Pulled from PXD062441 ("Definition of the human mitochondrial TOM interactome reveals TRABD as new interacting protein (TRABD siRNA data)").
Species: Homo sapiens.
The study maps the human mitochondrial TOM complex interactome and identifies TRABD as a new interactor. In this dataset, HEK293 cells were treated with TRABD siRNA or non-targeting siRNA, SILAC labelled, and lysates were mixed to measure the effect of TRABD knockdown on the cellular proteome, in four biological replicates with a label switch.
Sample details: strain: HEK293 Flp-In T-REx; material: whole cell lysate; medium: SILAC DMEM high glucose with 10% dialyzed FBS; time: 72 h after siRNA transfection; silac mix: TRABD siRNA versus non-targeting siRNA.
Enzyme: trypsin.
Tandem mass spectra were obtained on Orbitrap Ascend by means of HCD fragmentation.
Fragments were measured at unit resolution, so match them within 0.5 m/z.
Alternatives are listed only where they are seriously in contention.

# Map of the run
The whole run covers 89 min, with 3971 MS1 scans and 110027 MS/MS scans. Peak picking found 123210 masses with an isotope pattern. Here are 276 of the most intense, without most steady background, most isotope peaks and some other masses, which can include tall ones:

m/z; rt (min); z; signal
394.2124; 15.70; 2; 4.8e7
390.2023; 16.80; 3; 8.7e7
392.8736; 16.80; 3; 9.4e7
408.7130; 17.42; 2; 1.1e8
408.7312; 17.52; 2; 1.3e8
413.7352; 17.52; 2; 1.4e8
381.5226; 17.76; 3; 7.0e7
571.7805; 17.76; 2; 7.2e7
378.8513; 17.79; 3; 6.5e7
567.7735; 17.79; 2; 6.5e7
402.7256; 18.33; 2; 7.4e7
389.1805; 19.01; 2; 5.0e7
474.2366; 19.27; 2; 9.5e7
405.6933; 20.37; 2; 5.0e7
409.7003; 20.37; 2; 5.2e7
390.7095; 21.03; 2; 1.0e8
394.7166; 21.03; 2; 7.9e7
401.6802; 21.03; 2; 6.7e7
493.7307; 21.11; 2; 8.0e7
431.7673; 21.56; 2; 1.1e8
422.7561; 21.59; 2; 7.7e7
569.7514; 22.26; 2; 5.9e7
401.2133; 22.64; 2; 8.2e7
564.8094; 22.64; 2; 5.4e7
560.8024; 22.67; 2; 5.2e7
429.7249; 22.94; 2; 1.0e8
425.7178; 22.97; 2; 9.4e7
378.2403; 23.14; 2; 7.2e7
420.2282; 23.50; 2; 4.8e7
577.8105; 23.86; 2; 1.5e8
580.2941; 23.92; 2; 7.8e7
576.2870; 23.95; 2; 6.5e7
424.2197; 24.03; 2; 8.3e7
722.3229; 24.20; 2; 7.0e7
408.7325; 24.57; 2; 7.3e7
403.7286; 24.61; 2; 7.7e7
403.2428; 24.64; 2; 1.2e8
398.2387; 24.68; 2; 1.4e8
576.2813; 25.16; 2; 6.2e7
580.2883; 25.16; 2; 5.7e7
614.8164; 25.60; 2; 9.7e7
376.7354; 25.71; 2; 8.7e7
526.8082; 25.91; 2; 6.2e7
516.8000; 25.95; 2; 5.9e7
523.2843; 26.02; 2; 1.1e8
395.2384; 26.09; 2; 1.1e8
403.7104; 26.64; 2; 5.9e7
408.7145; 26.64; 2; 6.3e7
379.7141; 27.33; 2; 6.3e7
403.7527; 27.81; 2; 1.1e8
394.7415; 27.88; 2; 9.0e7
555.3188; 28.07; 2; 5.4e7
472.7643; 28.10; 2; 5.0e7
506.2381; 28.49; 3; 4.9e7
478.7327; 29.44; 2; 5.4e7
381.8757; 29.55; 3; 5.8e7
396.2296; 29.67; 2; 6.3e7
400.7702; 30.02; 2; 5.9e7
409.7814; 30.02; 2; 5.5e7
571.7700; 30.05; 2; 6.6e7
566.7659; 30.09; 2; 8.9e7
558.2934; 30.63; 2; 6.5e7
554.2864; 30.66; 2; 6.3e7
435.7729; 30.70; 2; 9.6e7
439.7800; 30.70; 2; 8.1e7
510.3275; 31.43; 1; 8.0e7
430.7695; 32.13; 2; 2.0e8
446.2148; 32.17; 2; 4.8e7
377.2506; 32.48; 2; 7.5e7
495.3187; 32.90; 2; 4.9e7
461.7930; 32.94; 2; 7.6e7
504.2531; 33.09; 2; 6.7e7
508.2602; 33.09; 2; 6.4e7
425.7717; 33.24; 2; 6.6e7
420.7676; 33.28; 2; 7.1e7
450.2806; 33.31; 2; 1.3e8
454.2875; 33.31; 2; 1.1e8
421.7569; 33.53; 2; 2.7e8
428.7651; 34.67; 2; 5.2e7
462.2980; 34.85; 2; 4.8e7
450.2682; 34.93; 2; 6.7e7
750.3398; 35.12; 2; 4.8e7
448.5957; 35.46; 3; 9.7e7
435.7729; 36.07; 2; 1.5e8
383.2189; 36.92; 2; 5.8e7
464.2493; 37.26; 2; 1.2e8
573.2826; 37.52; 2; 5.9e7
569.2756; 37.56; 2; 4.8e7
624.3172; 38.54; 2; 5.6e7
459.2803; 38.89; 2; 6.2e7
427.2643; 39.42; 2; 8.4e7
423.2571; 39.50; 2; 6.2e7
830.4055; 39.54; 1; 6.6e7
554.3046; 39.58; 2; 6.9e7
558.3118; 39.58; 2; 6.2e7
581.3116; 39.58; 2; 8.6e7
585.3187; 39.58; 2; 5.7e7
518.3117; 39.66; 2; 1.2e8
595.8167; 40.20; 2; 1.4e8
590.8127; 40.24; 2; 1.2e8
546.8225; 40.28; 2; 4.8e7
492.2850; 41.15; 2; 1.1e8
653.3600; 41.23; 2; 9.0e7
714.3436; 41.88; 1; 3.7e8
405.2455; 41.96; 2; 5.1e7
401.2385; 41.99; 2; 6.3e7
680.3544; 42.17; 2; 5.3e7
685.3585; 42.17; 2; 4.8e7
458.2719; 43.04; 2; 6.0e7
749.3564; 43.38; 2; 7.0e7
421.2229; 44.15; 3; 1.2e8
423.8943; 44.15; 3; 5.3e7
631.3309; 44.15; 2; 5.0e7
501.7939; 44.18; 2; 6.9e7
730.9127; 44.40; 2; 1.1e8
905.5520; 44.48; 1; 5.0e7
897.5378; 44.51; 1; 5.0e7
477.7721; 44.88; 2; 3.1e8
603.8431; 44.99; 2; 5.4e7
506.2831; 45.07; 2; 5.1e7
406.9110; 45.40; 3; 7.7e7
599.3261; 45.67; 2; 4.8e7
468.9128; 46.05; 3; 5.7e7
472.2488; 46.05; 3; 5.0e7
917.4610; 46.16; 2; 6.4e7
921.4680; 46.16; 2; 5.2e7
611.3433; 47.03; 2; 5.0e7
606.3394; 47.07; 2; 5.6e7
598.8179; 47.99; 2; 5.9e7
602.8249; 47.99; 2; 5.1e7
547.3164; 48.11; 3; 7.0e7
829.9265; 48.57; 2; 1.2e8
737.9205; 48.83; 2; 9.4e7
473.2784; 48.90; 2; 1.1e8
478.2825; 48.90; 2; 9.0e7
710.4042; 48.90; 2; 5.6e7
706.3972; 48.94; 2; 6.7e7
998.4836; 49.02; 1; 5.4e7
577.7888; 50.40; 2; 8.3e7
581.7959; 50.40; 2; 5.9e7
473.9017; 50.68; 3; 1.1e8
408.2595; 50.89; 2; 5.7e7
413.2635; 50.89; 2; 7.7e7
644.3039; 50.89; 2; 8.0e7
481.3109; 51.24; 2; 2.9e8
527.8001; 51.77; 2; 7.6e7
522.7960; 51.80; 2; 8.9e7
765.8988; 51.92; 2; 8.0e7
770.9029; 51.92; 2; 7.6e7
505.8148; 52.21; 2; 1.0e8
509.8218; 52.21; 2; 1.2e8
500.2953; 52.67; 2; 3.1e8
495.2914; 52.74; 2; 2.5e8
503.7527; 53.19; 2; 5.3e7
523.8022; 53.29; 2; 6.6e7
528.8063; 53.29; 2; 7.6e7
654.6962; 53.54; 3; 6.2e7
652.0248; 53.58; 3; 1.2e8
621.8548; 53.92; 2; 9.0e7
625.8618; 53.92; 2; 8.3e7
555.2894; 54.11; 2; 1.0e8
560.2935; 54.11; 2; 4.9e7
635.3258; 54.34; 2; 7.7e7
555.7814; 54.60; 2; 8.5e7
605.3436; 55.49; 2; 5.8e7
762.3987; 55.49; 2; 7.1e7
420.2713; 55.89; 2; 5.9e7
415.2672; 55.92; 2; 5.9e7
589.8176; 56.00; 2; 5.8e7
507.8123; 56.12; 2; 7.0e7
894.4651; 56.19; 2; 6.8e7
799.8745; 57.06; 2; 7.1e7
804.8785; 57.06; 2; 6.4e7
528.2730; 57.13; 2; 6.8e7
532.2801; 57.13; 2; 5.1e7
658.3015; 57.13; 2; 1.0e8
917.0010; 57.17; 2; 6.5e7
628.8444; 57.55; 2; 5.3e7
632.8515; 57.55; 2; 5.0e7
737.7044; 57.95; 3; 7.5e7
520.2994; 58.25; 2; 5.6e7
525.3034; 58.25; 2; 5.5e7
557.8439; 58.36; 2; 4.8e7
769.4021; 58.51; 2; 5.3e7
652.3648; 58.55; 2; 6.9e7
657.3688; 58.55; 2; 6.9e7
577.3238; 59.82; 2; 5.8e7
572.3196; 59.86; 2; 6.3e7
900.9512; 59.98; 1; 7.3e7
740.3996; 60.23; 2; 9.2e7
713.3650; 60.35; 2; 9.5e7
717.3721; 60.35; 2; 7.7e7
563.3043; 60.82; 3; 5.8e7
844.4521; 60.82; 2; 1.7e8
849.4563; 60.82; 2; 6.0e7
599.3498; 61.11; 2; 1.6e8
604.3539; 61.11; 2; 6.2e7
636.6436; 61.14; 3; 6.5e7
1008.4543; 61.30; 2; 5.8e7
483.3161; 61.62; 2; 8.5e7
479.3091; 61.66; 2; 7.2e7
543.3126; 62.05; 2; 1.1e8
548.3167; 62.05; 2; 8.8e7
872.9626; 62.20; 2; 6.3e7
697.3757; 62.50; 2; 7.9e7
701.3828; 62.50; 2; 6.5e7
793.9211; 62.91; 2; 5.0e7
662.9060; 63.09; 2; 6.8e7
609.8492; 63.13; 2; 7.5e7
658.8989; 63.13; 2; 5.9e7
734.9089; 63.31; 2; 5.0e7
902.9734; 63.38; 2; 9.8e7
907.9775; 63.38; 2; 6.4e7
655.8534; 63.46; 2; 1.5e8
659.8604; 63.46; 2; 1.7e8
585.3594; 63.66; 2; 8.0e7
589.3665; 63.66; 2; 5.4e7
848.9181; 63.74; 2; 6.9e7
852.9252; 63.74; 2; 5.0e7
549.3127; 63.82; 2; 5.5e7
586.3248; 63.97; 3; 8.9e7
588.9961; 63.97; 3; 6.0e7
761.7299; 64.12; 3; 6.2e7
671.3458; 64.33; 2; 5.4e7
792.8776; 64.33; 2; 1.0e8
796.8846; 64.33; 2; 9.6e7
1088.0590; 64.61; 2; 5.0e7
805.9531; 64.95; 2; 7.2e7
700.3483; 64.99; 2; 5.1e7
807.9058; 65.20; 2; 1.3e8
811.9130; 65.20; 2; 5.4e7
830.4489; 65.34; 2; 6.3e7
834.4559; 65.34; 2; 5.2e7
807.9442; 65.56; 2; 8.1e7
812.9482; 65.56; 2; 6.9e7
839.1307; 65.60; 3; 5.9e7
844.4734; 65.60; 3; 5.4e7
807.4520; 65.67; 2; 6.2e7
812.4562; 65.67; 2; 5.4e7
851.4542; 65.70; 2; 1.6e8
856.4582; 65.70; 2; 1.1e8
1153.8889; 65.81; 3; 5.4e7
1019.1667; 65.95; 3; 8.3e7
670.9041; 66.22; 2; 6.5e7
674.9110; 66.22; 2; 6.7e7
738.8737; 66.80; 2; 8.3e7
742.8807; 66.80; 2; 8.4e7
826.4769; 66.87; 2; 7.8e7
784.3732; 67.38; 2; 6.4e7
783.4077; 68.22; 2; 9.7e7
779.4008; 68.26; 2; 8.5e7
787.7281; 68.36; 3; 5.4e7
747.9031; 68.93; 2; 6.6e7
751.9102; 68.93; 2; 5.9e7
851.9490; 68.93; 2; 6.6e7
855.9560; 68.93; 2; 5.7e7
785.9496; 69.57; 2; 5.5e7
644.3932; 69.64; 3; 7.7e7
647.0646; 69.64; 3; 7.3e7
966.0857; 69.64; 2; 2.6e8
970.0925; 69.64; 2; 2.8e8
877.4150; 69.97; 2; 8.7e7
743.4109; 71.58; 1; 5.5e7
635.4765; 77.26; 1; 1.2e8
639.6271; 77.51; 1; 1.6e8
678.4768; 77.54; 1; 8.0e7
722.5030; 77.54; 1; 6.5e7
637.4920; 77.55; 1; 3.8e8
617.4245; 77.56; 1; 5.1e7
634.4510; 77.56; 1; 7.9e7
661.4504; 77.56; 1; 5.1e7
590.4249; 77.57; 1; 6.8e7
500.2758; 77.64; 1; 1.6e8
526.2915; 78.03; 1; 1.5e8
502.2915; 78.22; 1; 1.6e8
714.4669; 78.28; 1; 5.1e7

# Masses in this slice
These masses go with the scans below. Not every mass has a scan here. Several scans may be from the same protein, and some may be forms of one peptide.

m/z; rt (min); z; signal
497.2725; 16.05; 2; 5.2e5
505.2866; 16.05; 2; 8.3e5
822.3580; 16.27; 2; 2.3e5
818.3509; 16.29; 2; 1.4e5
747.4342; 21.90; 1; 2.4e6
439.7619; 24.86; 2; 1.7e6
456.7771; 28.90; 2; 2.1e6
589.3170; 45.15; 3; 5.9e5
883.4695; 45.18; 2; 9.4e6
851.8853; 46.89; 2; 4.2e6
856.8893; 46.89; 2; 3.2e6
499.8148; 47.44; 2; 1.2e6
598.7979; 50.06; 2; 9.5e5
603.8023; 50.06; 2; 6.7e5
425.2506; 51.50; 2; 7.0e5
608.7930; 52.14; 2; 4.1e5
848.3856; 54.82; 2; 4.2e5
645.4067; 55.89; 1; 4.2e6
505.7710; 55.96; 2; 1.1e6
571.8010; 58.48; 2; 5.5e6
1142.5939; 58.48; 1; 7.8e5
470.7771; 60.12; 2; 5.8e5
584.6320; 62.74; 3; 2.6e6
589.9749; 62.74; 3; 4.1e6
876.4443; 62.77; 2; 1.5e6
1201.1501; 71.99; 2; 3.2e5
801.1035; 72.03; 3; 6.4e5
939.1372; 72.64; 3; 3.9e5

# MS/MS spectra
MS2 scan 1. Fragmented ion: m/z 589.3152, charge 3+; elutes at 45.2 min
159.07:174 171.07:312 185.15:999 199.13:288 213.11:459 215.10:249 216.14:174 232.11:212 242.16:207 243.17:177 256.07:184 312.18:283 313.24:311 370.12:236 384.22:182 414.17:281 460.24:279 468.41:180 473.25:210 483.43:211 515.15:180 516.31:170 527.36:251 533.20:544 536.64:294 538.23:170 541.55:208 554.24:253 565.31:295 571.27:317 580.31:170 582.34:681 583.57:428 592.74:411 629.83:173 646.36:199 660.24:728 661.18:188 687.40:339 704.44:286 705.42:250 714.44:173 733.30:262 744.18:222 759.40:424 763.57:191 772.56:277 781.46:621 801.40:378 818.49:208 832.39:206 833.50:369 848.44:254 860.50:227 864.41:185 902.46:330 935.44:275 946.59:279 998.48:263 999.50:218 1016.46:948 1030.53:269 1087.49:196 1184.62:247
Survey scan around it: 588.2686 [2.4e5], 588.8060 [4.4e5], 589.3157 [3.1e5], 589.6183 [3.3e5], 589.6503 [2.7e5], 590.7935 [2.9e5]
Peak labels:
y_2: 242.16
y_3: 313.24
y_4: 414.17
y_5: 527.36
y_6: 687.40
y_7: 801.40
y_8: 902.46
y_9: 1016.46
y_10: 1087.49
y_11: 1184.62
y_11++: 592.74
b_2: 213.11
b_3: 312.18
b_5: 468.41
b_6: 582.34
b_9: 864.41
b_10++: 483.43
y_9-H2O: 998.48
b_6-NH3: 565.31
a_2: 185.15
Best hit: VIVVGNPANTNC(+57.02)LTASK(+8.01)
Confidence: very high
Protein: Malate dehydrogenase, cytoplasmic (MDH1, P40925)

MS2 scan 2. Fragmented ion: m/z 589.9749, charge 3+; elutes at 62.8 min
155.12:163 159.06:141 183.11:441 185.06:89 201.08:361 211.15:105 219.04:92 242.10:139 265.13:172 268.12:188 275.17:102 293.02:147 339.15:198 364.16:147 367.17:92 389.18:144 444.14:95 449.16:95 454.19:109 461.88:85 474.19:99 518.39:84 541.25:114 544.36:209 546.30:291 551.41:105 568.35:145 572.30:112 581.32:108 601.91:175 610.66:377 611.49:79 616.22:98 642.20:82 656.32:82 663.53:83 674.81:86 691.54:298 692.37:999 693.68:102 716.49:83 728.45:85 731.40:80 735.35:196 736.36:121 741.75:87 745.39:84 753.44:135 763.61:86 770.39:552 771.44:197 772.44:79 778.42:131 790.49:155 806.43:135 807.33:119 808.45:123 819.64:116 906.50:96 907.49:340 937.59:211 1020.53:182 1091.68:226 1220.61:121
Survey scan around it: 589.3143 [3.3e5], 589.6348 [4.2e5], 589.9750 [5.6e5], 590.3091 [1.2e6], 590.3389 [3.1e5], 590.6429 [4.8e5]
Peak labels:
y_1: 155.12
y_2: 268.12
y_3: 454.19
y_4: 541.25
y_5: 656.32
y_7: 907.49
y_8: 1020.53
y_9: 1091.68
y_9++: 546.30
y_10: 1220.61
y_10++: 610.66
y_11++: 692.37
y_13++: 770.39
y_6-H2O: 753.44
b_2-H2O: 211.15
b_4-H2O: 367.17
a_2: 201.08
y_12++ or b_13-H2O++: 741.75
imm W: 159.06
Best hit: EVGVYEALK(+8.01)DDSWLK(+8.01)
Confidence: very high
Protein: Malate dehydrogenase, cytoplasmic (MDH1, P40925)

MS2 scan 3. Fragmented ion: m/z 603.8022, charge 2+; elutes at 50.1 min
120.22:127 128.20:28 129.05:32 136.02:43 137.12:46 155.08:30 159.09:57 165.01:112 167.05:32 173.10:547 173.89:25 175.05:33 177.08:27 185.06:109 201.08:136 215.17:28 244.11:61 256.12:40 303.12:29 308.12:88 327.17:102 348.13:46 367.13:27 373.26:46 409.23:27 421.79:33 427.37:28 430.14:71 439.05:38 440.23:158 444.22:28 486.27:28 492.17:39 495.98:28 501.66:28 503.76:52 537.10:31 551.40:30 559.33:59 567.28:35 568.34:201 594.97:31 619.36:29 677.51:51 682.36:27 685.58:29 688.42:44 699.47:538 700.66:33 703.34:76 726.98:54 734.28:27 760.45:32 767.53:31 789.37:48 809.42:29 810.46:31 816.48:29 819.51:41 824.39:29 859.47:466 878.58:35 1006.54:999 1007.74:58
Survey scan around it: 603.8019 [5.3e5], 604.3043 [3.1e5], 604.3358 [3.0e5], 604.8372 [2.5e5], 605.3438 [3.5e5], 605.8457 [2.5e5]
Peak labels:
y_1: 185.06
y_2: 256.12
y_3: 327.17
y_4: 440.23
y_5: 568.34
y_6: 699.47
y_7: 859.47
y_7++: 430.14
y_8: 1006.54
y_8++: 503.76
b_2: 201.08
b_3: 348.13
y_1-H2O: 167.05
y_6-NH3: 682.36
a_2: 173.10
imm F: 120.22
y_6 isotope: 700.66
Best hit: TVFC(+57.02)MQLAAR(+10.01)
Confidence: very high
Protein: RNA-binding protein 39 (RBM39, Q14498) (or a close relative)

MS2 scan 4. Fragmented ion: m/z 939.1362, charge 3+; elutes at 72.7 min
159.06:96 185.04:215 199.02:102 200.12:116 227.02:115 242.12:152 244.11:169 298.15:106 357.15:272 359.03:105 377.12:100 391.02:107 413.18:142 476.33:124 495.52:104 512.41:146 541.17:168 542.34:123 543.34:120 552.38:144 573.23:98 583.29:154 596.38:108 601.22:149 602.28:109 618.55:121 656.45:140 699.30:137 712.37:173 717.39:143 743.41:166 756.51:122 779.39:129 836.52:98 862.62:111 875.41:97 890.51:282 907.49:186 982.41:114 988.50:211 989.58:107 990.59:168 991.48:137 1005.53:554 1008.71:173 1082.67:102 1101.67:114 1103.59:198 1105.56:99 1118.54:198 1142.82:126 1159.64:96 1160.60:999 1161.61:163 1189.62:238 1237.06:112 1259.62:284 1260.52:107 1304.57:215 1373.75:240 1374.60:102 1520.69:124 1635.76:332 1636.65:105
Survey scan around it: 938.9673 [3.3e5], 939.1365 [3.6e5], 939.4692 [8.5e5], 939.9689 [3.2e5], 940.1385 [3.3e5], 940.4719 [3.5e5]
Peak labels:
y_1: 185.04
y_2: 298.15
y_4: 541.17
y_5: 656.45
y_6: 743.41
y_7: 890.51
y_8: 1005.53
y_9: 1118.54
y_10: 1189.62
y_11: 1304.57
b_5: 552.38
b_7: 779.39
b_8: 836.52
b_9: 907.49
b_10: 1008.71
b_14++: 756.51
b_23++: 1259.62
y_8-NH3: 988.50
b_11-H2O: 1103.59
y_17++ or b_10-H2O: 990.59
y_8-NH3 isotope: 989.58
Best hit: IPVIENLGATLDQFDAIDFSDNEIR(+10.01)
Confidence: very high
Protein: U2 small nuclear ribonucleoprotein A' (SNRPA1, P09661)

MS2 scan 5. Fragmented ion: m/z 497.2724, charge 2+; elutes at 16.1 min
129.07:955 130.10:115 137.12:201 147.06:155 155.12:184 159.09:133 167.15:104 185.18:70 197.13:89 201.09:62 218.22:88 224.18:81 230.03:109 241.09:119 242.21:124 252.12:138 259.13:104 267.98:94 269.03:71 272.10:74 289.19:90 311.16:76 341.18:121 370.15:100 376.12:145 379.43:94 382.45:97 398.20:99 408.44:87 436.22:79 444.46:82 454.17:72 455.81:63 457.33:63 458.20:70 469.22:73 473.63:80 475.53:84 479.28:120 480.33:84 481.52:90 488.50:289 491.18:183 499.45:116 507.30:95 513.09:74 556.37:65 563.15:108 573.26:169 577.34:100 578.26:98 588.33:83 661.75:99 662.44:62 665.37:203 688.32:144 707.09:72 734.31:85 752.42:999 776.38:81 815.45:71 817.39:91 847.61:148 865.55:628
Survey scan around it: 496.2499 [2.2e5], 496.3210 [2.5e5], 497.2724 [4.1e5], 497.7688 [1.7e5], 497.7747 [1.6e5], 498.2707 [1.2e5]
Peak labels:
y_1: 147.06
y_2: 218.22
y_3: 289.19
y_4: 376.12
y_5: 507.30
y_7: 665.37
y_8: 752.42
y_9: 865.55
b_2: 242.21
b_8: 776.38
b_9: 847.61
y_1-H2O: 129.07
y_2-NH3: 201.09
y_3-NH3: 272.10
b_2-H2O: 224.18
b_3-H2O: 311.16
b_4-H2O: 398.20
b_5-H2O: 469.22
b_7-NH3: 688.32
parent-H2O++: 488.50
Best hit: KLSSAMSAAK
Confidence: very high
Protein: Malate dehydrogenase, cytoplasmic (MDH1, P40925)

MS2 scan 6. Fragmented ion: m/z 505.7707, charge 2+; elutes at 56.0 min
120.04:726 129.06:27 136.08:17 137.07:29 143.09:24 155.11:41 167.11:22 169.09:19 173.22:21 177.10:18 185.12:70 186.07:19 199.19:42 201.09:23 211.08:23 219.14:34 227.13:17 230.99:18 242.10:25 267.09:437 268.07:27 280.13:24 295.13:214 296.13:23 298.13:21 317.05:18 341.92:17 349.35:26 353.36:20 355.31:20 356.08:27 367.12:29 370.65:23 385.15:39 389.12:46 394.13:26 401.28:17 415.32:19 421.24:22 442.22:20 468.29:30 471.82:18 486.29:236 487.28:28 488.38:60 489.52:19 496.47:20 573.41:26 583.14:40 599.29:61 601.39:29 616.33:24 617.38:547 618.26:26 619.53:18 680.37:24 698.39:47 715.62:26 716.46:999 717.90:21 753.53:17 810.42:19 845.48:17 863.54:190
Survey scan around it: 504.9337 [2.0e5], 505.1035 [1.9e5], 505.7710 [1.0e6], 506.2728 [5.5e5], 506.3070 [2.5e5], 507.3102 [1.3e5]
Peak labels:
y_1: 185.12
y_2: 298.13
y_3: 385.15
y_4: 486.29
y_5: 617.38
y_6: 716.46
y_7: 863.54
b_2: 295.13
b_3: 394.13
y_1-H2O: 167.11
y_2-H2O: 280.13
y_4-H2O: 468.29
y_5-H2O: 599.29
y_6-H2O: 698.39
a_2: 267.09
y_4 isotope: 487.28
y_5 isotope: 618.26
Best hit: FFVMTSLR(+10.01)
Confidence: very high
Protein: Tricarboxylate transport protein, mitochondrial (SLC25A1, P53007)

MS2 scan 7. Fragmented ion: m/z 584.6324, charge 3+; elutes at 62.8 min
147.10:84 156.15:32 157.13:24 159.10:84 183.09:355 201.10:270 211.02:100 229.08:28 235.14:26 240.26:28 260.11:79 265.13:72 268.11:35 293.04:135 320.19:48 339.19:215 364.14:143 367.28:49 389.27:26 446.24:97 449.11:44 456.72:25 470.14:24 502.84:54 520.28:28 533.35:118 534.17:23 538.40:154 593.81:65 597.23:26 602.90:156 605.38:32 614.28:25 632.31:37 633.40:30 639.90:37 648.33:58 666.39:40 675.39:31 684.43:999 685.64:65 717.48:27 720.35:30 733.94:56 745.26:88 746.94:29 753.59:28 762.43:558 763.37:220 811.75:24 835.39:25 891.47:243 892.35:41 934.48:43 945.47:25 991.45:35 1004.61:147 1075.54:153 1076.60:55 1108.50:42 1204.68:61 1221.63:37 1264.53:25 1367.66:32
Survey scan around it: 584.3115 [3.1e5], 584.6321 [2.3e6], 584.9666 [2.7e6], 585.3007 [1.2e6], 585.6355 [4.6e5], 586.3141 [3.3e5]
Compared with scan 2, this peptide measures about 16.03 Da lighter. Shifted by that mass, divided by the ion's charge: scan 2's y_7 to 891.47, y_8 to 1004.61, y_9 to 1075.54, y_9++ to 538.40, y_10 to 1204.68.
Peak labels:
y_1: 147.10
y_2: 260.11
y_3: 446.24
y_4: 533.35
y_5: 648.33
y_6: 763.37
y_7: 891.47
y_8: 1004.61
y_9: 1075.54
y_9++: 538.40
y_10: 1204.68
y_10++: 602.90
y_11: 1367.66
y_11++: 684.43
y_12++: 733.94
y_13++: 762.43
b_2: 229.08
b_6++: 339.19
b_13++: 746.94
y_6-H2O: 745.26
y_10-H2O++: 593.81
y_11-H2O++: 675.39
b_2-H2O: 211.02
b_3-H2O: 268.11
b_4-H2O: 367.28
a_2: 201.10
a_5: 520.28
imm W: 159.10
y_4 isotope: 534.17
y_7 isotope: 892.35
y_9 isotope: 1076.60
Best hit: EVGVYEALKDDSWLK
Confidence: very high
Protein: Malate dehydrogenase, cytoplasmic (MDH1, P40925)

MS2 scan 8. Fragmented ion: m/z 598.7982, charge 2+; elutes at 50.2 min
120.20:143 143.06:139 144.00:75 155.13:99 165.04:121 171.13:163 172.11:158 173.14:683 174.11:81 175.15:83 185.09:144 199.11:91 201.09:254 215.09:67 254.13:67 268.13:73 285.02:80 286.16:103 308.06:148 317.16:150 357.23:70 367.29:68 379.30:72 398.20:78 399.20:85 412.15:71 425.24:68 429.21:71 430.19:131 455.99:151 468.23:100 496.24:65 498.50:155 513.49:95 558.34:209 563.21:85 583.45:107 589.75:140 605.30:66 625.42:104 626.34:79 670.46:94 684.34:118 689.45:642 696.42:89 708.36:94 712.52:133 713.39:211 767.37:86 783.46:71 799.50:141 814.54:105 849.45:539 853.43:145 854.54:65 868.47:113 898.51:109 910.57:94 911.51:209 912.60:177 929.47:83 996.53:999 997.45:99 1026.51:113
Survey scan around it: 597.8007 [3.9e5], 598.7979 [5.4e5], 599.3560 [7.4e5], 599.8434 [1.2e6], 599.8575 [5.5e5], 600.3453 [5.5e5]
Relative to scan 3, the neutral mass is about 10.01 Da lighter. The peaks in common include that scan's b_2. Moved by the same mass: scan 3's y_1 to 175.15, y_3 to 317.16, y_4 to 430.19, y_5 to 558.34, y_6 to 689.45.
Peak labels:
y_1: 175.15
y_3: 317.16
y_4: 430.19
y_5: 558.34
y_6: 689.45
y_7: 849.45
y_7++: 425.24
y_8: 996.53
b_2: 201.09
b_6: 767.37
a_2: 173.14
parent-H2O++: 589.75
imm F: 120.20
y_8 isotope: 997.45
Best hit: TVFC(+57.02)MQLAAR
Confidence: very high
Protein: RNA-binding protein 39 (RBM39, Q14498) (or a close relative)

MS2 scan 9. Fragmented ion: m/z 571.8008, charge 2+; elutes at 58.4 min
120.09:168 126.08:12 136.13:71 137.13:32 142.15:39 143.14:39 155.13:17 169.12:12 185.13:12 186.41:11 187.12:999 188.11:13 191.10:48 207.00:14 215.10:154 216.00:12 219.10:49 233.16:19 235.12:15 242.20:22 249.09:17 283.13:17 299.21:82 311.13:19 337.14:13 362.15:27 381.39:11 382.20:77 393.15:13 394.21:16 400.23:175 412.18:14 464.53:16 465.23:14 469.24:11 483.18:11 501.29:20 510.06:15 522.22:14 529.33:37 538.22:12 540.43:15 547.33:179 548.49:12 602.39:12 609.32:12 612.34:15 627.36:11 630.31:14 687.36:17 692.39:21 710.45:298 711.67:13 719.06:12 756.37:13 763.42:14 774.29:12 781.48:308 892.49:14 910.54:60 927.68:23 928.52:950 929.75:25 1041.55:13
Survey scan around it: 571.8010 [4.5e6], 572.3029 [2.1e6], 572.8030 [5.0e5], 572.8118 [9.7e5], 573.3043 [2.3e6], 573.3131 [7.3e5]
Peak labels:
y_2: 242.20
y_3: 299.21
y_4: 400.23
y_5: 547.33
y_6: 710.45
y_7: 781.48
y_8: 928.52
b_2: 215.10
b_3: 362.15
y_5-H2O: 529.33
y_6-H2O: 692.39
y_8-H2O: 910.54
a_2: 187.12
imm F: 120.09
imm Y: 136.13
y_5 isotope: 548.49
Best hit: TIFAYFTGSK(+8.01)
Confidence: very high
Protein: Thioredoxin domain-containing protein 17 (TXNDC17, Q9BRA2)

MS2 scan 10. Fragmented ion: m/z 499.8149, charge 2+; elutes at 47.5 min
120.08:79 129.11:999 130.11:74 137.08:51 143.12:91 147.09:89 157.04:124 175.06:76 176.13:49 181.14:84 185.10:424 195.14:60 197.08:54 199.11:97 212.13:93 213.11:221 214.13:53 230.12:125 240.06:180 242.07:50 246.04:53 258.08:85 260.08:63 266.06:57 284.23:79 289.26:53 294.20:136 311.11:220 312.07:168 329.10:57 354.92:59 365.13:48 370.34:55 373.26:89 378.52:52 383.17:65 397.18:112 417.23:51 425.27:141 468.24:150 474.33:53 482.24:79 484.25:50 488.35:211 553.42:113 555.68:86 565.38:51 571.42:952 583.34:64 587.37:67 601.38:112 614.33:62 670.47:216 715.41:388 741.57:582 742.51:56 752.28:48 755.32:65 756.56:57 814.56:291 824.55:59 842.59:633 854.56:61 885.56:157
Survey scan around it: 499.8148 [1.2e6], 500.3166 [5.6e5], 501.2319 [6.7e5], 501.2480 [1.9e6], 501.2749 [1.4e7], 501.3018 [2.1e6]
Peak labels:
y_1: 147.09
y_2: 260.08
y_3: 373.26
y_4: 474.33
y_5: 571.42
y_6: 670.47
y_7: 741.57
y_8: 842.59
b_1: 157.04
b_2: 258.08
b_3: 329.10
y_5-H2O: 553.42
b_3-H2O: 311.11
a_1: 129.11
a_2: 230.12
y_7 isotope: 742.51
Best hit: (+57.02)-VTAVPTLLK
Confidence: high
Protein: Thioredoxin domain-containing protein 17 (TXNDC17, Q9BRA2)

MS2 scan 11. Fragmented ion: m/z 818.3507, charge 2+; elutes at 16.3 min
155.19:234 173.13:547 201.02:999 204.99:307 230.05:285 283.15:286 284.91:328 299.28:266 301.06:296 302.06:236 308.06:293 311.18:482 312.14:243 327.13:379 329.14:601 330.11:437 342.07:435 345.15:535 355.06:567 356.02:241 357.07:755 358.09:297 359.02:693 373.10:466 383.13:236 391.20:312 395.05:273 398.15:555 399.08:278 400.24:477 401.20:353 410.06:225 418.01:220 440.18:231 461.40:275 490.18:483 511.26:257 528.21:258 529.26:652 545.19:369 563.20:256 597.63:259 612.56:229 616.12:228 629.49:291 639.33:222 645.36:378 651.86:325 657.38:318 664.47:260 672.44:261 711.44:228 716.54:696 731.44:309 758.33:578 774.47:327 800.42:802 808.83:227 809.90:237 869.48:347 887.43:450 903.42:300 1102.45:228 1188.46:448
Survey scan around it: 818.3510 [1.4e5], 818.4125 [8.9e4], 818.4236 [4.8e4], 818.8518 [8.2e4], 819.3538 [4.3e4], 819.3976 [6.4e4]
Peak labels:
y_2: 204.99
y_5: 563.20
b_2: 201.02
b_5: 529.26
b_6: 657.38
b_7: 758.33
b_8: 887.43
b_11: 1188.46
b_12++: 651.86
b_4-H2O: 383.13
b_5-H2O: 511.26
b_6-H2O: 639.33
a_2: 173.13
Best hit: AEEAQKTESVDNEGE
Confidence: very high
Protein: High mobility group nucleosome-binding domain-containing protein 3 (HMGN3, Q15651)

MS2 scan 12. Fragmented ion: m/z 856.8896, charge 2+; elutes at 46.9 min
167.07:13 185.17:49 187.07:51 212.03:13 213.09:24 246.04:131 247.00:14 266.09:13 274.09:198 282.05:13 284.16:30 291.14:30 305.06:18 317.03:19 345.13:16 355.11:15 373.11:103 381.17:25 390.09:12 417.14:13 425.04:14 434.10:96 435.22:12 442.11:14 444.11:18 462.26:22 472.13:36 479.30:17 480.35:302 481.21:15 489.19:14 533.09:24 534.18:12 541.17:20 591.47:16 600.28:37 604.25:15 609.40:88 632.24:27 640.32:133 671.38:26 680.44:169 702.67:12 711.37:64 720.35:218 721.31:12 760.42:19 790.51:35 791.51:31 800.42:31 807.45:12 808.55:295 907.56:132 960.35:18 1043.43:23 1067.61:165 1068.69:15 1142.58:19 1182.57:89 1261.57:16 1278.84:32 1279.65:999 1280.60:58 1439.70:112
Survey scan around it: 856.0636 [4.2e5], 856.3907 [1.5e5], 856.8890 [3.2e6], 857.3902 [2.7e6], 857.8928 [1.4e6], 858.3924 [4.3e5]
Peak labels:
y_1: 185.17
y_2: 284.16
y_4: 480.35
y_5: 609.40
y_6: 680.44
y_7: 808.55
y_8: 907.56
y_9: 1067.61
y_10: 1182.57
y_11: 1279.65
y_11++: 640.32
y_12: 1439.70
y_12++: 720.35
b_2: 274.09
b_3: 434.10
y_4-H2O: 462.26
y_7-H2O: 790.51
y_12-H2O++: 711.37
a_2: 246.04
b_3 isotope: 435.22
y_4 isotope: 481.21
y_9 isotope: 1068.69
y_11 isotope: 1280.60
Best hit: SWC(+57.02)PDC(+57.02)VQAEPVVR(+10.01)
Confidence: very high
Protein: Thioredoxin domain-containing protein 17 (TXNDC17, Q9BRA2)

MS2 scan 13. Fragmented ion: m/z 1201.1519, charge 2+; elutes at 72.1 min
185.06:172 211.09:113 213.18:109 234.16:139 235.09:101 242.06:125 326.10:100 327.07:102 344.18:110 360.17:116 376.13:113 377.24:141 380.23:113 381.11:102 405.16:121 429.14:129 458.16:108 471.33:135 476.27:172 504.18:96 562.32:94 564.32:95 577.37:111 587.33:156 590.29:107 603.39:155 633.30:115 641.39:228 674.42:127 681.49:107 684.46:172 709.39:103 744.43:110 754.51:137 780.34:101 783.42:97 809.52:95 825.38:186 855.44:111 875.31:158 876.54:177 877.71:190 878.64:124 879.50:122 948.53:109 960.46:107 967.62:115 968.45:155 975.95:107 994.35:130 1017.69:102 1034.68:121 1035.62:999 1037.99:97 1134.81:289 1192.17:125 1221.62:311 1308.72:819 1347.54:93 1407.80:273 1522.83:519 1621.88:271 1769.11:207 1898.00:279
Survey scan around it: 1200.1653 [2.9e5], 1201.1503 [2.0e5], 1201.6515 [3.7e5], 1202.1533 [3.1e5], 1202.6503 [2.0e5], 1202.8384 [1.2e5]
Peak labels:
y_1: 185.06
y_4: 471.33
y_6: 641.39
y_7: 754.51
y_8: 825.38
y_10: 1035.62
y_11: 1134.81
y_12: 1221.62
y_13: 1308.72
y_14: 1407.80
y_15: 1522.83
y_16: 1621.88
y_17: 1769.11
y_18: 1898.00
b_3: 242.06
b_4: 405.16
b_5: 504.18
b_6: 633.30
b_7: 780.34
b_9: 994.35
a_4: 377.24
a_5: 476.27
parent-H2O++: 1192.17
Best hit: GIAYVEFVDVSSVPLAIGLTGQR(+10.01)
Confidence: very high
Protein: RNA-binding protein 39 (RBM39, Q14498)

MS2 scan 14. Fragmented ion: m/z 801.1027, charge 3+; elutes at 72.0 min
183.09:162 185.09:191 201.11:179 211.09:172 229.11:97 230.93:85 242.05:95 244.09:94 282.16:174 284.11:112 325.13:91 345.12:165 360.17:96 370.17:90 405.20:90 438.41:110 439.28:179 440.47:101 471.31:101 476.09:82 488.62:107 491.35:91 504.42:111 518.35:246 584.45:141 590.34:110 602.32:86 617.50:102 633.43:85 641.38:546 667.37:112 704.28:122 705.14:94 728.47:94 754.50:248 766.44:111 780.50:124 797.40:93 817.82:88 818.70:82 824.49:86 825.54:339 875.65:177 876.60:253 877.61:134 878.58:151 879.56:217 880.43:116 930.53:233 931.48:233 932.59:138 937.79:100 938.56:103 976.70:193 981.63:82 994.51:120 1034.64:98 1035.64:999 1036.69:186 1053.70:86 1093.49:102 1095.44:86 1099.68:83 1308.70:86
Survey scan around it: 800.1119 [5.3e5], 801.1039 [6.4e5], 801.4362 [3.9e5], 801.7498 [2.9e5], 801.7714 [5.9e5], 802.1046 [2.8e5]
The same neutral mass as scan 13, in a different charge state and at about the same time. Shared peaks include scan 13's b_9, y_1, y_4, y_6, y_7, y_8, y_10 and y_13.
Peak labels:
y_1: 185.09
y_3: 370.17
y_4: 471.31
y_5: 584.45
y_6: 641.38
y_7: 754.50
y_8: 825.54
y_9: 938.56
y_10: 1035.64
y_10++: 518.35
y_13: 1308.70
b_4: 405.20
b_5: 504.42
b_6: 633.43
b_7: 780.50
b_8: 879.56
b_9: 994.51
b_16++: 824.49
b_8 isotope: 880.43
y_10 isotope: 1036.69
Best hit: GIAYVEFVDVSSVPLAIGLTGQR(+10.01)
Confidence: very high
Protein: RNA-binding protein 39 (RBM39, Q14498)

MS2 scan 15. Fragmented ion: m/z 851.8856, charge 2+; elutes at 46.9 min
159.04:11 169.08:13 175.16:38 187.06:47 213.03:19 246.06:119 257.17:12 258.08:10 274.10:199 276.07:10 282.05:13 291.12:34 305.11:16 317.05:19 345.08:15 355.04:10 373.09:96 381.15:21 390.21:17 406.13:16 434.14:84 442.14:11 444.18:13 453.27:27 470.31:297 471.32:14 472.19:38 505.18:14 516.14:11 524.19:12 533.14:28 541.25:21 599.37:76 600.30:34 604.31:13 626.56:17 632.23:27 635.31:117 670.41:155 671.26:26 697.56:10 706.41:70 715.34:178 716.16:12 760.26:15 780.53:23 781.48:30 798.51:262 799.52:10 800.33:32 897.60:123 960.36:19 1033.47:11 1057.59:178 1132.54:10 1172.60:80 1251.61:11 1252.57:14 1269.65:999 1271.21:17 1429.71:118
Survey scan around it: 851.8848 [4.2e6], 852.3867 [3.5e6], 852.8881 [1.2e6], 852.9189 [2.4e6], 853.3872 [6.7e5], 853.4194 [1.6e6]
Compared with scan 12, the neutral mass is about 10.01 Da lighter. The peaks in common include that scan's b_2 and b_3. Moved by the same mass: that scan's y_1 to 175.16, y_4 to 470.31, y_5 to 599.37, y_6 to 670.41, y_7 to 798.51.
Peak labels:
y_1: 175.16
y_3: 373.09
y_4: 470.31
y_5: 599.37
y_6: 670.41
y_7: 798.51
y_8: 897.60
y_9: 1057.59
y_10: 1172.60
y_11: 1269.65
y_11++: 635.31
y_12: 1429.71
y_12++: 715.34
b_2: 274.10
b_3: 434.14
y_4-NH3: 453.27
y_7-H2O: 780.53
y_7-NH3: 781.48
y_12-H2O++: 706.41
a_2: 246.06
y_4 isotope: 471.32
y_5 isotope: 600.30
y_6 isotope: 671.26
y_7 isotope: 799.52
Best hit: SWC(+57.02)PDC(+57.02)VQAEPVVR
Confidence: very high
Protein: Thioredoxin domain-containing protein 17 (TXNDC17, Q9BRA2)

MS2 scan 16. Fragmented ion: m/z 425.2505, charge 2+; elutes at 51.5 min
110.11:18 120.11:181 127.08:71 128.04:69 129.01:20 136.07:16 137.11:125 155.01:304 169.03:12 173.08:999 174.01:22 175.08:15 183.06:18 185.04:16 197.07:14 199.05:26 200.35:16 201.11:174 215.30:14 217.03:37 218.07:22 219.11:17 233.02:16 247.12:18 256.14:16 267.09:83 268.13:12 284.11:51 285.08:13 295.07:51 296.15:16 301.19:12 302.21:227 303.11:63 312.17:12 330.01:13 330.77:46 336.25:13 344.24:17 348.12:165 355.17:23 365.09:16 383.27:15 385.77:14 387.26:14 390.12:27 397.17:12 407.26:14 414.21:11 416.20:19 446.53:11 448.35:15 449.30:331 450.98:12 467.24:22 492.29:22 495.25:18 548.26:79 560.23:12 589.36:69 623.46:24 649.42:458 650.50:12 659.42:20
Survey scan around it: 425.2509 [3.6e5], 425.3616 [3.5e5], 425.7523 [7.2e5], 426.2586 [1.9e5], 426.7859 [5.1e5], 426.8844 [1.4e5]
Peak labels:
y_1: 155.01
y_3: 449.30
y_5: 649.42
b_2: 201.11
y_1-H2O: 137.11
b_3-H2O: 284.11
a_2: 173.08
y_2 or b_3: 302.21
imm F: 120.11
y_5 isotope: 650.50
Best hit: SITVFFK(+8.01)
Confidence: very high
Protein: Monocarboxylate transporter 1 (SLC16A1, P53985)

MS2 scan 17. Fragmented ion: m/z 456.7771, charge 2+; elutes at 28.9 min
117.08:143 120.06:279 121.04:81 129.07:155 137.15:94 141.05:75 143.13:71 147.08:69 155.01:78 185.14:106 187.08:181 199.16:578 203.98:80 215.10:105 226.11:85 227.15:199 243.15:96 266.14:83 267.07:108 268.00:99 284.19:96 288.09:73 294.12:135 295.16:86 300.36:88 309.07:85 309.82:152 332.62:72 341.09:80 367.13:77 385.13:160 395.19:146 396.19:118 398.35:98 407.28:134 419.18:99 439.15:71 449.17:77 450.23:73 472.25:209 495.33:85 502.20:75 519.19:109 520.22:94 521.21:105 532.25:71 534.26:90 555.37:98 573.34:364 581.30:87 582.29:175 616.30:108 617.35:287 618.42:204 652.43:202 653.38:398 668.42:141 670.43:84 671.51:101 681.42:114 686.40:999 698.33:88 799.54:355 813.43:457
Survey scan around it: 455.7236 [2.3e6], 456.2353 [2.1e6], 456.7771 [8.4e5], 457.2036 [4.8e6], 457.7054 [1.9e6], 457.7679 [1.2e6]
Peak labels:
y_1: 155.01
y_2: 284.19
y_3: 385.13
y_4: 472.25
y_5: 573.34
y_6: 686.40
y_7: 799.54
b_2: 227.15
y_1-H2O: 137.15
y_2-H2O: 266.14
y_3-H2O: 367.13
y_6-H2O: 668.42
a_2: 199.16
Best hit: LLLTSTEK(+8.01)
Confidence: very high
Protein: tRNA methyltransferase 10 homolog C (TRMT10C, Q7L0Y3)

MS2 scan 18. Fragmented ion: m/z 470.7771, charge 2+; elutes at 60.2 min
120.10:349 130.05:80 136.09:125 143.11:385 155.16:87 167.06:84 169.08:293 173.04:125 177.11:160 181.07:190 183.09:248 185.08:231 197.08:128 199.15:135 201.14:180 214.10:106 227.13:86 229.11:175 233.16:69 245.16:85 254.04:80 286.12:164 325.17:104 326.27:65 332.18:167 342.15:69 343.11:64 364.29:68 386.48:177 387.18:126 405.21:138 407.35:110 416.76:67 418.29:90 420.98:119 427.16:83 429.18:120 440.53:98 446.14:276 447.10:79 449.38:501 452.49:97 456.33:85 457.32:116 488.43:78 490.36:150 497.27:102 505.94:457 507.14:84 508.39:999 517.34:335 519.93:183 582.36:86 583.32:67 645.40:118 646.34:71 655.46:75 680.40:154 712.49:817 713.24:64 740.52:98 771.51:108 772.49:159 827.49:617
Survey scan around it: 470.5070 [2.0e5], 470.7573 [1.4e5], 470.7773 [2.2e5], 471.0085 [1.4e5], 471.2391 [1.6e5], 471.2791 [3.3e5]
Peak labels:
y_1: 185.08
y_4: 508.39
y_5: 655.46
y_6: 712.49
y_7: 827.49
b_2: 229.11
b_3: 286.12
a_2: 201.14
a_4 or y_7-H2O++: 405.21
imm F: 120.10
Best hit: LDGFPLLR(+10.01)
Confidence: very high
Protein: U2 small nuclear ribonucleoprotein A' (SNRPA1, P09661)

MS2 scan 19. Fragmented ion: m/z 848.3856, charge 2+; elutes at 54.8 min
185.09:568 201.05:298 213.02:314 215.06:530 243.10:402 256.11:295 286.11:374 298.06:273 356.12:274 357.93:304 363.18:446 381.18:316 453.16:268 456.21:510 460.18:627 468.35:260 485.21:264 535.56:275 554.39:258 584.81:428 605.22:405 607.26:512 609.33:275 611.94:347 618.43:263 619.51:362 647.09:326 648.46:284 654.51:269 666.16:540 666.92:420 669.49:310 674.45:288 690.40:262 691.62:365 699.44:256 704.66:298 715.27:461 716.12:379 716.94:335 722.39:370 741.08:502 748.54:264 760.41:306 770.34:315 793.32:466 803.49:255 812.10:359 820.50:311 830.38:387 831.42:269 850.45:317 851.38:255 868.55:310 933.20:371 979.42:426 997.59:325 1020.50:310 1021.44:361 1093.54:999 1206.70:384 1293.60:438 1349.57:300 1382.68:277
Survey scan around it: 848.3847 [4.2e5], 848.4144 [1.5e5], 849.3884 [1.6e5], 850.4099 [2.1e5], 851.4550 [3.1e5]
Peak labels:
y_1: 185.09
y_3: 460.18
y_4: 607.26
y_5: 722.39
y_6: 851.38
y_7: 979.42
y_8: 1093.54
y_9: 1206.70
y_10: 1293.60
b_2: 243.10
a_2: 215.06
Best hit: ELC(+57.02)SLNQEDFFQR(+10.01)
Confidence: very high
Protein: GA-binding protein alpha chain (GABPA, Q06546)

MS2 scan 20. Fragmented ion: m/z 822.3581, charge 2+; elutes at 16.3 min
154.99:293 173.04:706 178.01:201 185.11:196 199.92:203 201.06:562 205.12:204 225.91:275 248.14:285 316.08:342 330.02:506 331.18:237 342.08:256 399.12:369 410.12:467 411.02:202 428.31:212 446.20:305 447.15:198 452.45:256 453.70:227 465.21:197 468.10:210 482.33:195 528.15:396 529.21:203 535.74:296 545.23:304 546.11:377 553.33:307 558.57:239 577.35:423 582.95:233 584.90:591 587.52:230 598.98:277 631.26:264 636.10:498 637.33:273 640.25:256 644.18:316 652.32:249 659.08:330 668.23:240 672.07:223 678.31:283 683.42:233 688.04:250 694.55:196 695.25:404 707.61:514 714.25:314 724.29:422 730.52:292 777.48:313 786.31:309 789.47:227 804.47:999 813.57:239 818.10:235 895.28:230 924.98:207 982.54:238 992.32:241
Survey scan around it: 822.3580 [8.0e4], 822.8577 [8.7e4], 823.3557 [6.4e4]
Against scan 11, the neutral mass is about 8.01 Da heavier. Shared peaks include that scan's b_2 and y_2. Moved by the same mass: that scan's b_8 to 895.28.
Peak labels:
y_2: 205.12
b_2: 201.06
b_3: 330.02
b_8: 895.28
b_9: 982.54
a_2: 173.04
parent-H2O++: 813.57
Best hit: AEEAQK(+8.01)TESVDNEGE
Confidence: very high
Protein: High mobility group nucleosome-binding domain-containing protein 3 (HMGN3, Q15651)

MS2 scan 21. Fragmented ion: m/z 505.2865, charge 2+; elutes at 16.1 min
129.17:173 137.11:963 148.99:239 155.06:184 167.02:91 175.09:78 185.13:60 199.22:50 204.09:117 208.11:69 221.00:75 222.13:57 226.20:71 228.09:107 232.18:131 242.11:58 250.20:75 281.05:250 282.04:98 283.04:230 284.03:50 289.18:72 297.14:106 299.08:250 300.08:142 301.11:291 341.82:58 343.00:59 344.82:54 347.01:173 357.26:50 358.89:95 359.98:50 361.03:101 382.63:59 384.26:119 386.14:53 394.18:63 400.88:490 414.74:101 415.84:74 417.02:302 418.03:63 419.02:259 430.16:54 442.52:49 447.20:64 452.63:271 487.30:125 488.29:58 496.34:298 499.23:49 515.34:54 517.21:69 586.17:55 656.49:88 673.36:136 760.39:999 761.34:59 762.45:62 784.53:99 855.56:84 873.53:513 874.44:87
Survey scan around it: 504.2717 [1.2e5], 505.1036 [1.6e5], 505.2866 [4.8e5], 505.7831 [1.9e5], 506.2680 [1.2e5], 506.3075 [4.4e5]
Peak labels:
y_1: 155.06
y_2: 226.20
y_3: 297.14
y_4: 384.26
y_5: 515.34
y_7: 673.36
y_8: 760.39
y_9: 873.53
b_2: 250.20
b_8: 784.53
b_9: 855.56
y_1-H2O: 137.11
y_2-H2O: 208.11
b_2-H2O: 232.18
parent-H2O++: 496.34
y_8 isotope: 761.34
y_9 isotope: 874.44
Best hit: K(+8.01)LSSAMSAAK(+8.01)
Confidence: very high
Protein: Malate dehydrogenase, cytoplasmic (MDH1, P40925)

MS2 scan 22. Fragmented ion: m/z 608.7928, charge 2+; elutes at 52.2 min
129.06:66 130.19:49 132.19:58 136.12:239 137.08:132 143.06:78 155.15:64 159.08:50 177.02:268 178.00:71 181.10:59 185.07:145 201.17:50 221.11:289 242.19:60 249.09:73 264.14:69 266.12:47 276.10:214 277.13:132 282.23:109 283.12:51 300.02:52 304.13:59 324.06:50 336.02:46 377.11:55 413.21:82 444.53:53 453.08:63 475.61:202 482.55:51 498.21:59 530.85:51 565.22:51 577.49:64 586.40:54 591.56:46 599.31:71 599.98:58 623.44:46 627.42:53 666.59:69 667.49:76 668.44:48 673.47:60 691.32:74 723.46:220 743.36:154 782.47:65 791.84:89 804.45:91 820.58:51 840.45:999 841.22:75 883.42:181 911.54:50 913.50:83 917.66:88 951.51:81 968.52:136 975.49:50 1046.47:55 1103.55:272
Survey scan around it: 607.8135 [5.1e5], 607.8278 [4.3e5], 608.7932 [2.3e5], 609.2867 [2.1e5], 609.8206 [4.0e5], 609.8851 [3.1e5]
Peak labels:
y_1: 185.07
y_2: 282.23
y_3: 413.21
y_4: 599.31
y_6: 743.36
y_7: 840.45
y_8: 968.52
b_2: 249.09
b_3: 377.11
b_7: 804.45
y_2-H2O: 264.14
y_8-NH3: 951.51
a_2: 221.11
parent-H2O++: 599.98
imm W: 159.08
Best hit: TFQPGSWMPR(+10.01)
Confidence: very high
Protein: NADH dehydrogenase [ubiquinone] 1 alpha subcomplex assembly factor 2 (NDUFAF2, Q8N183)

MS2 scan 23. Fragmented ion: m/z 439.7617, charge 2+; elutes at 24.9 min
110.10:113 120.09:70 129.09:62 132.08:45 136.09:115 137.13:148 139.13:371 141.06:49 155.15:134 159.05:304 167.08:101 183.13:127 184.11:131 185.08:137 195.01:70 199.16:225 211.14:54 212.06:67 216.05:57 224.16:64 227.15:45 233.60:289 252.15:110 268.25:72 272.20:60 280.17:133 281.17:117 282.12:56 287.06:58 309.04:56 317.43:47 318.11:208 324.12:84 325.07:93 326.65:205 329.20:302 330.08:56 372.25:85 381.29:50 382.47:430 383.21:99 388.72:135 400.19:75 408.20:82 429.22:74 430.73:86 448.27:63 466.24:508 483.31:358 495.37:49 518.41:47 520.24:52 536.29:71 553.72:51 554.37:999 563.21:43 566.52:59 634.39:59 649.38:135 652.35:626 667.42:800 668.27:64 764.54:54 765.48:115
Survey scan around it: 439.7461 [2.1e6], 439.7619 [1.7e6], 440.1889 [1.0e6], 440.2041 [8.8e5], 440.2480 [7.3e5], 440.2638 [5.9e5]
Peak labels:
y_1: 155.15
y_2: 212.06
y_5: 483.31
y_6: 554.37
y_8: 765.48
y_8++: 383.21
b_2: 211.14
b_7: 667.42
y_1-H2O: 137.13
b_7-H2O: 649.38
a_2: 183.13
parent-H2O++: 430.73
b_7 isotope: 668.27
Best hit: LPNASALGK(+8.01)
Confidence: very high
Protein: Fucose-1-phosphate guanylyltransferase (FPGT, O14772)

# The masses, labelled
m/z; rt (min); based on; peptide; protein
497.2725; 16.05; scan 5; KLSSAMSAAK; MDH1
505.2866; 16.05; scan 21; K(+8.01)LSSAMSAAK(+8.01); MDH1
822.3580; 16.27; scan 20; AEEAQK(+8.01)TESVDNEGE; HMGN3
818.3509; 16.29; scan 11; AEEAQKTESVDNEGE; HMGN3
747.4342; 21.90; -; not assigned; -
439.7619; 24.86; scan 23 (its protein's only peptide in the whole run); LPNASALGK(+8.01); FPGT (rests on one peptide)
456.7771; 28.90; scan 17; LLLTSTEK(+8.01); TRMT10C
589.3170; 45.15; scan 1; VIVVGNPANTNC(+57.02)LTASK(+8.01); MDH1
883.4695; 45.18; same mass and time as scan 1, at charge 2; VIVVGNPANTNC(+57.02)LTASK(+8.01); MDH1
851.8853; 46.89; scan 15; SWC(+57.02)PDC(+57.02)VQAEPVVR; TXNDC17
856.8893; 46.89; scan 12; SWC(+57.02)PDC(+57.02)VQAEPVVR(+10.01); TXNDC17
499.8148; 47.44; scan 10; (+57.02)-VTAVPTLLK; TXNDC17
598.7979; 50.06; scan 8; TVFC(+57.02)MQLAAR; RBM39 (or a close relative)
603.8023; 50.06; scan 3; TVFC(+57.02)MQLAAR(+10.01); RBM39 (or a close relative)
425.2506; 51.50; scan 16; SITVFFK(+8.01); SLC16A1
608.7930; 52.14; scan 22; TFQPGSWMPR(+10.01); NDUFAF2
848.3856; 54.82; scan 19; ELC(+57.02)SLNQEDFFQR(+10.01); GABPA
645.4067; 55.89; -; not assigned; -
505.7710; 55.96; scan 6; FFVMTSLR(+10.01); SLC25A1
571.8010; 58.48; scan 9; TIFAYFTGSK(+8.01); TXNDC17
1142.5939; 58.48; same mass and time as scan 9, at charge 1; TIFAYFTGSK(+8.01); TXNDC17
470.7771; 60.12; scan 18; LDGFPLLR(+10.01); SNRPA1
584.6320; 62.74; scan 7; EVGVYEALKDDSWLK; MDH1
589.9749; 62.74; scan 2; EVGVYEALK(+8.01)DDSWLK(+8.01); MDH1
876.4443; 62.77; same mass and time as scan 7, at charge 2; EVGVYEALKDDSWLK; MDH1
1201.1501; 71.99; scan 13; GIAYVEFVDVSSVPLAIGLTGQR(+10.01); RBM39
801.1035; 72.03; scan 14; GIAYVEFVDVSSVPLAIGLTGQR(+10.01); RBM39
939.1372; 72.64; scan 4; IPVIENLGATLDQFDAIDFSDNEIR(+10.01); SNRPA1

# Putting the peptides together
- Scans 1, 2, 5, 7 and 21: 3 peptides of Malate dehydrogenase, cytoplasmic (MDH1, P40925). These scans cover residues 126-142, 206-220 and 239-248 of its 334 residues.
- Scans 3, 8, 13 and 14: 2 peptides of RNA-binding protein 39 (RBM39, Q14498). These scans cover residues 154-163 and 195-217 of its 530 residues. 1 of the peptides could also come from a close relative.
- Scans 4 and 18: 2 peptides of U2 small nuclear ribonucleoprotein A' (SNRPA1, P09661). These scans cover residues 31-55 and 57-64 of its 255 residues.
- Scans 9, 10, 12 and 15: 3 peptides of Thioredoxin domain-containing protein 17 (TXNDC17, Q9BRA2). These scans cover residues 26-35, 41-54 and 90-98 of its 123 residues.